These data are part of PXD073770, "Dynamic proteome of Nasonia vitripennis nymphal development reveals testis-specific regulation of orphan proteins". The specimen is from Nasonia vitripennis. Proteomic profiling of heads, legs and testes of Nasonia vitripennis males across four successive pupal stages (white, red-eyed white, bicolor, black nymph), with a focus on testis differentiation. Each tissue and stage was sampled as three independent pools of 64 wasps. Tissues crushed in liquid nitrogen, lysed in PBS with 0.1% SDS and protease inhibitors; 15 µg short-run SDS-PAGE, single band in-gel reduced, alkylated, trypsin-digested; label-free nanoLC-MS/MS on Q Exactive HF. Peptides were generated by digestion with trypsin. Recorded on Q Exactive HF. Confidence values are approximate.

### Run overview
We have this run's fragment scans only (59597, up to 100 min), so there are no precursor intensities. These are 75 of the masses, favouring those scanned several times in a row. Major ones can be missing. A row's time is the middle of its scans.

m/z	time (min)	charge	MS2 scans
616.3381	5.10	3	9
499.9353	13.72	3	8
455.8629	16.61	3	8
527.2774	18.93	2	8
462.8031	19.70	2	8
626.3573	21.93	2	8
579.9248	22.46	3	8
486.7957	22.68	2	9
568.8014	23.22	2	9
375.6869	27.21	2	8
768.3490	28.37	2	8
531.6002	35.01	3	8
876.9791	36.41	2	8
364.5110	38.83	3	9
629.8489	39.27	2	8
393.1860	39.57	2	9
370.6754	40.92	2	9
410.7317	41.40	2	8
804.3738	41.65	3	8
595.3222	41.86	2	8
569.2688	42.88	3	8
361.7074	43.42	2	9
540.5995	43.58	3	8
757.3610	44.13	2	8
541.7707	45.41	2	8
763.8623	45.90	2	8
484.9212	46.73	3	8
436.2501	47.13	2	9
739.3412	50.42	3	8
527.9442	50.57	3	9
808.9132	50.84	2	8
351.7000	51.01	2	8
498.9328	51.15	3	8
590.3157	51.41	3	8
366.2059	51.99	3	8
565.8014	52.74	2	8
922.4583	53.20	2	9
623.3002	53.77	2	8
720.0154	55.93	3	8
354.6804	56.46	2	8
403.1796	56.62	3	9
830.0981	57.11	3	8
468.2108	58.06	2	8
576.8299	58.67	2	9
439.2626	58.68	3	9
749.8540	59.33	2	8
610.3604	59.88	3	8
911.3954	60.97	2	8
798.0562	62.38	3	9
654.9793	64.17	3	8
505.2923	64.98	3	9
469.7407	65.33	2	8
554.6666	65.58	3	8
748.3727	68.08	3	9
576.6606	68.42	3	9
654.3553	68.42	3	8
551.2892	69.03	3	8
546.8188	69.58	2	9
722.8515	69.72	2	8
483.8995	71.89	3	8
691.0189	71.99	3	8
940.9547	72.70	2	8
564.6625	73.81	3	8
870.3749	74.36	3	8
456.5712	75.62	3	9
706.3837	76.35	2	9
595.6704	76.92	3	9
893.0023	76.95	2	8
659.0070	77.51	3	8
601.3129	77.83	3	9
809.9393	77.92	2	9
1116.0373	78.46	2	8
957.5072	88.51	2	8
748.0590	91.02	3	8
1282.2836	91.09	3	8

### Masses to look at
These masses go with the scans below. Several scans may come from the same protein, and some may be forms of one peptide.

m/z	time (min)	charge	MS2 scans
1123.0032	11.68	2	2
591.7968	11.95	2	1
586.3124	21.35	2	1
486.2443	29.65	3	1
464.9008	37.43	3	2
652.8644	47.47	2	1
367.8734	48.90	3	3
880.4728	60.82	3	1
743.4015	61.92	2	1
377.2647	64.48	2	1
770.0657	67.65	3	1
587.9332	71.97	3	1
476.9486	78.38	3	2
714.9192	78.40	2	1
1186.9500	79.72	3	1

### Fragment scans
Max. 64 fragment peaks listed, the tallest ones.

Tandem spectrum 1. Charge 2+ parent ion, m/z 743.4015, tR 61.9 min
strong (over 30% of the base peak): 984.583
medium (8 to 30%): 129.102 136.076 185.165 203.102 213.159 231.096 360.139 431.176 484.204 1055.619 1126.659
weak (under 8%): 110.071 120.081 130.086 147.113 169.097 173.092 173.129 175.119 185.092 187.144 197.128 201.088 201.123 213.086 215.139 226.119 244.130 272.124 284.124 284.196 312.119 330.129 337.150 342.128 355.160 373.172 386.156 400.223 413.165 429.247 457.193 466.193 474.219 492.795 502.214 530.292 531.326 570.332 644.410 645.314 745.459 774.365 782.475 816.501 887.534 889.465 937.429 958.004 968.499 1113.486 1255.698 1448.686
Sequences that fit:
* TEEAAPAATLATALR: 0.99
Source protein: Replication protein A subunit (A0A7M7PZZ0)
Interpreted peaks: 169.097 (int AP), 173.092 (int AT), 175.119 (y1), 187.144 (int TL-CO), 197.128 (int TL-H2O), 201.088 (int EA), 203.102 (a2), 213.086 (b2-H2O), 215.139 (int TL), 226.119 (int AAT-H2O), 231.096 (b2), 244.130 (int AAT), 272.124 (int EAA), 312.119 (int EEA-H2O), 330.129 (int EEA), 342.128 (b3-H2O), 360.139 (b3), 413.165 (b4-H2O), 431.176 (b4), 474.219 (a5), 484.204 (b5-H2O), 492.795 (y10(2+)), 502.214 (b5), 531.326 (y5), 644.410 (y6), 745.459 (y7), 816.501 (y8), 887.534 (y9), 984.583 (y10), 1055.619 (y11), 1126.659 (y12), 1255.698 (y13)

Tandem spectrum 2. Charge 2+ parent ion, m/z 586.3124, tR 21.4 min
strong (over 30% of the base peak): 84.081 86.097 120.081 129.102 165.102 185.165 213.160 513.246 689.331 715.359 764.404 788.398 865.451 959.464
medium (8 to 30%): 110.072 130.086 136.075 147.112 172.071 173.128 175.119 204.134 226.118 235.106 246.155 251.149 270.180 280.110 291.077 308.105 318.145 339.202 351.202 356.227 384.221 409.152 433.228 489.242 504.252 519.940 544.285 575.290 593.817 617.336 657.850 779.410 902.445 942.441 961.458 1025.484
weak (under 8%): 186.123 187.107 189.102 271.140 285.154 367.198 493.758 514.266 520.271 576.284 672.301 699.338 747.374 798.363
Sequences that fit:
* VLGNVNANNTR: 0.99
Source protein: Replication protein A subunit (A0A7M7PZZ0)
Interpreted peaks: 86.097 (imm. L/I), 175.119 (y1), 185.165 (a2), 213.160 (b2), 270.180 (b3), 271.140 (int GNV), 285.154 (int LGN), 356.227 (a4), 367.198 (b4-NH3), 384.221 (b4), 504.252 (y4), 575.290 (y5), 672.301 (y6-NH3), 689.331 (y6), 764.404 (b8-H2O), 788.398 (y7), 902.445 (y8), 942.441 (y9-NH3), 959.464 (y9)
Probable co-eluting peptide: FC(+57.02)TFKNEAR, 2+, precursor 586.78. Ions: 246.155 (y2), 308.105 (b2), 409.152 (b3), 489.242 (y4), 617.336 (y5), 798.363 (b6), 865.451 (y7), 1025.484 (y8)

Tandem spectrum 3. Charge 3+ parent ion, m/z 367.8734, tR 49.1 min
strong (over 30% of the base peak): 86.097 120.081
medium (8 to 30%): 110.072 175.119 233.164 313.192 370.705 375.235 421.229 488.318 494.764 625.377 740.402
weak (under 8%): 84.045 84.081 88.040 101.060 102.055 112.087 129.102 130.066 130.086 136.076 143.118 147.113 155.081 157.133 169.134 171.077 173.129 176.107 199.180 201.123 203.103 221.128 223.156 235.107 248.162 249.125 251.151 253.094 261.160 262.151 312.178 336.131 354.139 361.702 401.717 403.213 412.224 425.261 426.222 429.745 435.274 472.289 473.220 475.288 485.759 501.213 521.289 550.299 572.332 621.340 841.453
Sequences that fit:
* IFTDHLLSR: 0.99
Source protein: Replication protein A subunit (A0A7M7PZZ0)
Interpreted peaks: 86.097 (imm. L/I), 88.040 (imm. D), 110.072 (imm. H), 112.087 (imm. R-NH3), 120.081 (imm. F), 173.129 (int LS-CO), 175.119 (y1), 201.123 (int LS), 221.128 (int FT-CO), 223.156 (int HL-CO), 233.164 (a2), 249.125 (int FT), 251.151 (int HL), 253.094 (int DH), 261.160 (b2), 262.151 (y2), 313.192 (y5(2+)), 336.131 (int TDH-H2O), 354.139 (int TDH), 361.702 (y6-H2O(2+)), 370.705 (y6(2+)), 375.235 (y3), 412.224 (y7-H2O(2+)), 421.229 (y7(2+)), 485.759 (y8-H2O(2+)), 488.318 (y4), 494.764 (y8(2+)), 501.213 (int FTDH), 625.377 (y5), 740.402 (y6), 841.453 (y7)

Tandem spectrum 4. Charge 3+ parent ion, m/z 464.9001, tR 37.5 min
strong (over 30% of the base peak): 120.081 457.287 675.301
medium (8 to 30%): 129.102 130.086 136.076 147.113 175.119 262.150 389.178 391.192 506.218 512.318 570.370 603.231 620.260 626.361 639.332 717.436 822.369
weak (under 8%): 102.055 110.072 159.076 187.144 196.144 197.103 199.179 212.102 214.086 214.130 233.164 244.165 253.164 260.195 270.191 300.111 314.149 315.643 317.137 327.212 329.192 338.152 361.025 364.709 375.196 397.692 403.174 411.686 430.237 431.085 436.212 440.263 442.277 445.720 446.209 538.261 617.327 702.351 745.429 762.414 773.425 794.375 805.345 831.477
Sequences that fit:
* LRLENFNDESR: 0.99
Source protein: Replication protein A subunit (A0A7M7PZZ0)
Interpreted peaks: 102.055 (imm. E), 120.081 (imm. F), 175.119 (y1), 253.164 (b2-NH3), 262.150 (y2), 270.191 (b2), 391.192 (y3), 506.218 (y4), 512.318 (b4), 603.231 (y5-NH3), 620.260 (y5), 626.361 (b5), 745.429 (a6), 773.425 (b6)
Probable co-eluting peptide: C(+57.02)RFPNFIGRPK, 3+, precursor 464.58. Ions: 147.113 (y1), 244.165 (y2), 317.137 (b2), 457.287 (y4), 570.370 (y5), 675.301 (b5), 717.436 (y6), 822.369 (b6), 831.477 (y7)

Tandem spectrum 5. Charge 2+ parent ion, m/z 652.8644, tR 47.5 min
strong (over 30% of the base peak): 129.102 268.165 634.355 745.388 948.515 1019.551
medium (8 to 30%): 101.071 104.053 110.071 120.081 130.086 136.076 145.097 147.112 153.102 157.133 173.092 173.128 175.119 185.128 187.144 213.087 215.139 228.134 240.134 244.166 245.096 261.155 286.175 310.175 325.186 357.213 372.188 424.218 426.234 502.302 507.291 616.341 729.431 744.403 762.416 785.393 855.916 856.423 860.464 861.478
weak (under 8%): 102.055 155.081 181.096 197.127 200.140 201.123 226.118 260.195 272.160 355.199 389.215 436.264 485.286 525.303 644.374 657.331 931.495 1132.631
Sequences that fit:
* ATIASVQPINYK: 0.99
Source protein: Replication protein A subunit (A0A7M7PZZ0)
Interpreted peaks: 101.071 (imm. Q), 129.102 (y1-H2O), 130.086 (y1-NH3), 136.076 (imm. Y), 145.097 (a2), 147.112 (y1), 155.081 (b2-H2O), 157.133 (int IA-CO), 173.092 (b2), 185.128 (int IA), 187.144 (int TI-CO), 197.127 (int TI-H2O), 200.140 (int VQ-CO), 215.139 (int TI), 226.118 (int QP), 228.134 (int VQ), 268.165 (b3-H2O), 272.160 (int IAS), 286.175 (b3), 310.175 (y2), 325.186 (int VQP), 357.213 (b4), 424.218 (y3), 426.234 (b5-H2O), 525.303 (b6-H2O), 634.355 (y5), 745.388 (y6-NH3), 762.416 (y6), 861.478 (y7), 931.495 (y8-NH3), 948.515 (y8), 1019.551 (y9), 1132.631 (y10)

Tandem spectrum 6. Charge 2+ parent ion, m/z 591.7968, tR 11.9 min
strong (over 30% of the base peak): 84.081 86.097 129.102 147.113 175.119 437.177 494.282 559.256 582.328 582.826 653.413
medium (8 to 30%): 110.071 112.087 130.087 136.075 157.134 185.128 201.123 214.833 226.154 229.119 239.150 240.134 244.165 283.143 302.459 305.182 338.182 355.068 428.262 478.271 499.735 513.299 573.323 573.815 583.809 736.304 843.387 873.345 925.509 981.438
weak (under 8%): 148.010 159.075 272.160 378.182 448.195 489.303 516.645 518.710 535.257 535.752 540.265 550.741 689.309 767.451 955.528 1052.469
Sequences that fit:
* LASSASGDRYR: 0.99
Source protein: Replication protein A subunit (A0A7M7PZZ0)
Interpreted peaks: 86.097 (imm. L/I), 112.087 (imm. R-NH3), 136.075 (imm. Y), 157.134 (a2), 175.119 (y1), 185.128 (b2), 244.165 (a3), 272.160 (b3), 338.182 (y2), 494.282 (y3), 499.735 (y9(2+)), 535.257 (y10(2+)), 689.309 (b8), 981.438 (y9-NH3), 1052.469 (y10-NH3)

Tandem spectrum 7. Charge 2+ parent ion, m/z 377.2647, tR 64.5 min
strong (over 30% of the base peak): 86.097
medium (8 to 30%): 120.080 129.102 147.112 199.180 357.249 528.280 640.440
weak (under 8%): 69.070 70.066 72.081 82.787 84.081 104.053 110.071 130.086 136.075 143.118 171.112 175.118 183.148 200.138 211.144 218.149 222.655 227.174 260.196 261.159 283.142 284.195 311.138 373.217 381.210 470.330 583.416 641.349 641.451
Sequences that fit:
* LGLLPLK: 0.99
Source protein: DNA-directed RNA polymerases I and III subunit RPAC1 (A0A7M7GD85)
Interpreted peaks: 70.066 (imm. P), 84.081 (imm. K-NH3), 86.097 (imm. L/I), 129.102 (y1-H2O), 130.086 (y1-NH3), 143.118 (a2), 147.112 (y1), 171.112 (b2), 183.148 (int LP-CO), 199.180 (int LL-CO), 211.144 (int LP), 227.174 (int LL), 260.196 (y2), 284.195 (b3), 357.249 (y3), 470.330 (y4), 583.416 (y5), 640.440 (y6)

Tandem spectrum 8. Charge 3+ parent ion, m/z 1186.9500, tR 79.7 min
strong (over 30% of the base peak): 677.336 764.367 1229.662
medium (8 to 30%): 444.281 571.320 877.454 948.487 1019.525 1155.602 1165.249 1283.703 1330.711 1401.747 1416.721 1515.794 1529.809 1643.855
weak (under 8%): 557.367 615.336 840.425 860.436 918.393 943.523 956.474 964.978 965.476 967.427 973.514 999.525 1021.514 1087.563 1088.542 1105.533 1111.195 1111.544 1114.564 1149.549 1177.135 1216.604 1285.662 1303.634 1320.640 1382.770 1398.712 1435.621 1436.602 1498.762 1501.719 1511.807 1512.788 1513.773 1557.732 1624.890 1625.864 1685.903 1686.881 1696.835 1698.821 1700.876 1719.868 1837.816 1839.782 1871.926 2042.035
Sequences that fit:
* INNPAVNHLNESLLNGGNGINATPIAALSPYQNR with an M+2 precursor: 0.95
Source protein: Replication protein A subunit (A0A7M7PZZ0)
Interpreted peaks: 615.336 (y11(2+)), 677.336 (y5), 764.367 (y6), 860.436 (b8), 877.454 (y7), 948.487 (y8), 956.474 (b19-NH3(2+)), 964.978 (b19(2+)), 965.476 (b19(2+) iso1), 973.514 (b9), 1019.525 (y9), 1021.514 (b20(2+)), 1087.563 (b10), 1216.604 (b11), 1229.662 (y11), 1303.634 (b12), 1330.711 (y12), 1398.712 (b13-H2O), 1401.747 (y13), 1416.721 (b13), 1498.762 (y14-NH3), 1511.807 (b14-H2O), 1512.788 (b14-NH3), 1515.794 (y14), 1529.809 (b14), 1643.855 (b15), 1685.903 (y16), 1700.876 (b16), 1871.926 (b18), 2042.035 (b20)

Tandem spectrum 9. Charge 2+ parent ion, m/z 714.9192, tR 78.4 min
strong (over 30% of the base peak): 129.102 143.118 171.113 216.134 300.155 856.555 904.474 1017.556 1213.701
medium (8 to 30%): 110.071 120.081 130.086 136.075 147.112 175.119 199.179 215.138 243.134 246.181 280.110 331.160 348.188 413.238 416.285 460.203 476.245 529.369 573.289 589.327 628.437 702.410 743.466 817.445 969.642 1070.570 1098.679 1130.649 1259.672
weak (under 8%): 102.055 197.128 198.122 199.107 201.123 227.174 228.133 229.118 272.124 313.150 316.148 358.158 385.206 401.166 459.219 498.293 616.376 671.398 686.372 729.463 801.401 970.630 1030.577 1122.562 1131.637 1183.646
Sequences that fit:
* SKDELIDVLGIVK: 0.99
Source protein: Replication protein A subunit (A0A7M7PZZ0)
Interpreted peaks: 102.055 (imm. E), 129.102 (y1-H2O), 130.086 (y1-NH3), 147.112 (y1), 198.122 (b2-H2O), 199.107 (b2-NH3), 216.134 (b2), 246.181 (y2), 313.150 (b3-H2O), 331.160 (b3), 358.158 (int DEL), 385.206 (int DVLG), 416.285 (y4), 460.203 (b4), 529.369 (y5), 573.289 (b5), 628.437 (y6), 671.398 (y12(2+)), 686.372 (b6), 743.466 (y7), 801.401 (b7), 856.555 (y8), 969.642 (y9), 1070.570 (b10), 1098.679 (y10), 1183.646 (b11), 1213.701 (y11)
Probable co-eluting peptide: AVEILSDIIQNSK, 2+, precursor 715.39. Ions: 171.113 (b2), 300.155 (b3), 348.188 (y3), 413.238 (b4), 476.245 (y4), 589.327 (y5), 702.410 (y6), 817.445 (y7), 904.474 (y8), 1017.556 (y9)

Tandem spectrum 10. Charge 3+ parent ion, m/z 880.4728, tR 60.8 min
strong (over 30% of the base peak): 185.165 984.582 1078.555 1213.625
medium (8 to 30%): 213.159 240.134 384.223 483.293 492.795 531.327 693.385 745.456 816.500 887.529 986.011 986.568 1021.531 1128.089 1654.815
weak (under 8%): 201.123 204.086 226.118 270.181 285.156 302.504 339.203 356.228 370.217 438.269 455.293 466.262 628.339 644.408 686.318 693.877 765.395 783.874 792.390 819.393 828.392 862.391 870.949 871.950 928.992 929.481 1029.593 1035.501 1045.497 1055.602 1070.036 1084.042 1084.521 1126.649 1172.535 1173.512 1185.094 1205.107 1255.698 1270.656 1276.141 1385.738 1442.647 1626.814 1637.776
Sequences that fit:
* VLGNVNANNTRTEEAAPAATLATALR with an M+1 precursor: 0.99
Source protein: Replication protein A subunit (A0A7M7PZZ0)
Interpreted peaks: 185.165 (a2), 213.159 (b2), 240.134 (int AAP), 270.181 (b3), 285.156 (int LGN), 356.228 (a4), 384.223 (b4), 455.293 (a5), 466.262 (b5-NH3), 483.293 (b5), 492.795 (y10(2+)), 531.327 (y5), 644.408 (y6), 745.456 (y7), 765.395 (b8-NH3), 783.874 (b15-NH3(2+)), 792.390 (b15(2+)), 816.500 (y8), 819.393 (b16-NH3(2+)), 887.529 (y9), 928.992 (y18(2+)), 984.582 (y10), 986.011 (y19(2+)), 1021.531 (y20(2+)), 1070.036 (y21-NH3(2+)), 1078.555 (y21(2+)), 1126.649 (y12), 1128.089 (y22(2+)), 1205.107 (y24-NH3(2+)), 1213.625 (y24(2+)), 1255.698 (y13), 1626.814 (a16), 1637.776 (b16-NH3), 1654.815 (b16)

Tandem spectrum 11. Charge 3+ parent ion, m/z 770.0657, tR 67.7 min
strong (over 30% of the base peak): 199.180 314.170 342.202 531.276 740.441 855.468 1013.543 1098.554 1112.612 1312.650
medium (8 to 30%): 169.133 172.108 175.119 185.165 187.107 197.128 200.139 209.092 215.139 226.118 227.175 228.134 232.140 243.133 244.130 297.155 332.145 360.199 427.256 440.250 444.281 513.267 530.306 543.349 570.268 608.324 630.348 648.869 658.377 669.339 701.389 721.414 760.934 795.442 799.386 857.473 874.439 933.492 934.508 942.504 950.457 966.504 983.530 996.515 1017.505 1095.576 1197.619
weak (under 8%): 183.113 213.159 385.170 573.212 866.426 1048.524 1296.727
Sequences that fit:
* NLSLVASSM(+15.99)LQVDPDIPQAHR with an M+1 precursor: 0.75
Source protein: Replication protein A subunit (A0A7M7PZZ0), if the peptide is right
Interpreted peaks: 175.119 (y1), 200.139 (a2), 228.134 (b2), 297.155 (b3-H2O), 608.324 (y5), 721.414 (y6), 933.492 (y8), 1048.524 (y9)

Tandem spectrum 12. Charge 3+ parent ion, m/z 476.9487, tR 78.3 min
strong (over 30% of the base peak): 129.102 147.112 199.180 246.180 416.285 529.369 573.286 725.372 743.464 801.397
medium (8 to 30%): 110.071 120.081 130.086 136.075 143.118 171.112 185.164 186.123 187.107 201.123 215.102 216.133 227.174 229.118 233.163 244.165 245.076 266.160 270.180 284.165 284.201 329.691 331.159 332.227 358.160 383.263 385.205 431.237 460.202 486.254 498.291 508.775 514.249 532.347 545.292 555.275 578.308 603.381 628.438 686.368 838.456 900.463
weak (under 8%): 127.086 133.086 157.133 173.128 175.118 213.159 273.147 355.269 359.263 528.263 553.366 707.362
Same neutral mass as scan 9, in a different charge state and at about the same time. Shared peaks include scan 9's b6, b7, y1, y2, y4, y5, y6 and y7.
Sequences that fit:
* SKDELIDVLGIVK: 0.99
Source protein: Replication protein A subunit (A0A7M7PZZ0)
Interpreted peaks: 129.102 (y1-H2O), 130.086 (y1-NH3), 143.118 (int LG-CO), 147.112 (y1), 171.112 (int LG), 185.164 (int VL-CO), 187.107 (int DV-CO), 201.123 (int ID-CO), 213.159 (int VL), 215.102 (int DV), 216.133 (b2), 229.118 (int ID), 245.076 (int DE), 246.180 (y2), 270.180 (int VLG), 331.159 (b3), 358.160 (int DEL), 359.263 (y3), 383.263 (int VLGI), 385.205 (int DVLG), 416.285 (y4), 460.202 (b4), 486.254 (int KDEL), 529.369 (y5), 545.292 (a5), 555.275 (b5-H2O), 573.286 (b5), 628.438 (y6), 686.368 (b6), 743.464 (y7), 801.397 (b7), 900.463 (b8)
Probable co-eluting peptide: ILFFFHK, 2+, precursor 476.28. Ions: 227.174 (b2), 431.237 (y3), 578.308 (y4), 725.372 (y5), 838.456 (y6)

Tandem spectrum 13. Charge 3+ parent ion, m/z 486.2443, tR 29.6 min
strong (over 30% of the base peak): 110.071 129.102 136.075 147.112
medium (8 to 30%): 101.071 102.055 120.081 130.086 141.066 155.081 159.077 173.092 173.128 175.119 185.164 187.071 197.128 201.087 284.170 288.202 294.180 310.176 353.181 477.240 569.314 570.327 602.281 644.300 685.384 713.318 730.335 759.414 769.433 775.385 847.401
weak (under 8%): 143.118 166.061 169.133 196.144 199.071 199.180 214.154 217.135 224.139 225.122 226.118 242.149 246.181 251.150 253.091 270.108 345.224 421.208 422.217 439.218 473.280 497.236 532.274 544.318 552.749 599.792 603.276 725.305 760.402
Sequences that fit:
* HDDLKDC(+57.02)VQLGR with an M+1 precursor: 0.40
Source protein: DNA-directed RNA polymerases I and III subunit RPAC1 (A0A7M7GD85), if the peptide is right
Interpreted peaks: 101.071 (imm. Q), 110.071 (imm. H), 175.119 (y1), 253.091 (b2), 345.224 (y3), 473.280 (y4), 847.401 (y7)

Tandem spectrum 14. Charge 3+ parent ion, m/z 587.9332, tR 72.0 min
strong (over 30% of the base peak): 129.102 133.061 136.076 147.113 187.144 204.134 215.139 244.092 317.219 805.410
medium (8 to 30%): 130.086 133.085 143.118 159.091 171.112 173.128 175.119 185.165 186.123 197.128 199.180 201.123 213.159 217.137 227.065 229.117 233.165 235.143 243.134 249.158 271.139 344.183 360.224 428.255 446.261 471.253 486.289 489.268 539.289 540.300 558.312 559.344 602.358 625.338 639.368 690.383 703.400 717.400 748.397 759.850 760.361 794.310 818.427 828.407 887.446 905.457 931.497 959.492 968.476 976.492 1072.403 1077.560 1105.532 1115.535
Sequences that fit:
* DQC(+57.02)DKFYDMIEIGK: 0.99
Source protein: Replication protein A subunit (A0A7M7PZZ0)
Interpreted peaks: 129.102 (y1-H2O), 130.086 (y1-NH3), 136.076 (imm. Y), 147.113 (y1), 186.123 (y2-H2O), 204.134 (y2), 227.065 (b2-NH3), 244.092 (b2), 317.219 (y3), 428.255 (y4-H2O), 446.261 (y4), 559.344 (y5), 690.383 (y6), 759.850 (y12(2+)), 794.310 (b6), 805.410 (y7), 968.476 (y8), 1072.403 (b8), 1115.535 (y9)
Probable co-eluting peptide: TITLEVEASDTIENVK, 3+, precursor 587.97. Ions: 215.139 (b2), 360.224 (y3), 489.268 (y4), 558.312 (b5), 703.400 (y6), 818.427 (y7), 905.457 (y8), 976.492 (y9), 1105.532 (y10)

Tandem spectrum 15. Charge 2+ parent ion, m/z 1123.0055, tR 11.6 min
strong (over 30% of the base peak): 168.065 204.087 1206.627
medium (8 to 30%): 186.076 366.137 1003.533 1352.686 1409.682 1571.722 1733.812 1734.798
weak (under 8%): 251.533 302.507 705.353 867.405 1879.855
Sequences that fit: no confident match

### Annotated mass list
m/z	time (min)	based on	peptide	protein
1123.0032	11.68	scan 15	unknown	-
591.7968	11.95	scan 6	LASSASGDRYR	Replication protein A subunit (A0A7M7PZZ0)
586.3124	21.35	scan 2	VLGNVNANNTR	Replication protein A subunit (A0A7M7PZZ0)
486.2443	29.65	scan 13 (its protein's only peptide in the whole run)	HDDLKDC(+57.02)VQLGR with an M+1 precursor (only a guess)	DNA-directed RNA polymerases I and III subunit RPAC1 (A0A7M7GD85), if the peptide is right (rests on one peptide)
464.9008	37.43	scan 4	LRLENFNDESR	Replication protein A subunit (A0A7M7PZZ0)
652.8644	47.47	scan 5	ATIASVQPINYK	Replication protein A subunit (A0A7M7PZZ0)
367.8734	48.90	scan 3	IFTDHLLSR	Replication protein A subunit (A0A7M7PZZ0)
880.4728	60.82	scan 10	VLGNVNANNTRTEEAAPAATLATALR with an M+1 precursor	Replication protein A subunit (A0A7M7PZZ0)
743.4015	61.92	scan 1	TEEAAPAATLATALR	Replication protein A subunit (A0A7M7PZZ0)
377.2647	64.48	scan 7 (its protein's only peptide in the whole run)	LGLLPLK	DNA-directed RNA polymerases I and III subunit RPAC1 (A0A7M7GD85) (rests on one peptide)
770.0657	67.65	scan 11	NLSLVASSM(+15.99)LQVDPDIPQAHR with an M+1 precursor (uncertain)	Replication protein A subunit (A0A7M7PZZ0), if the peptide is right
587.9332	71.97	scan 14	DQC(+57.02)DKFYDMIEIGK	Replication protein A subunit (A0A7M7PZZ0)
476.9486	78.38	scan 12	SKDELIDVLGIVK	Replication protein A subunit (A0A7M7PZZ0)
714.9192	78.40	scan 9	SKDELIDVLGIVK	Replication protein A subunit (A0A7M7PZZ0)
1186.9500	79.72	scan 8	INNPAVNHLNESLLNGGNGINATPIAALSPYQNR with an M+2 precursor	Replication protein A subunit (A0A7M7PZZ0)

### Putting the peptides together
- Scans 1, 2, 3, 4, 5, 6, 8, 9, 10, 12 and 14: 10 peptides of Replication protein A subunit (A0A7M7PZZ0). These scans cover residues 31-41, 112-137, 150-183, 227-240, 300-312, 564-574 and 577-597 of its 606 residues. Scan 11 may belong here too.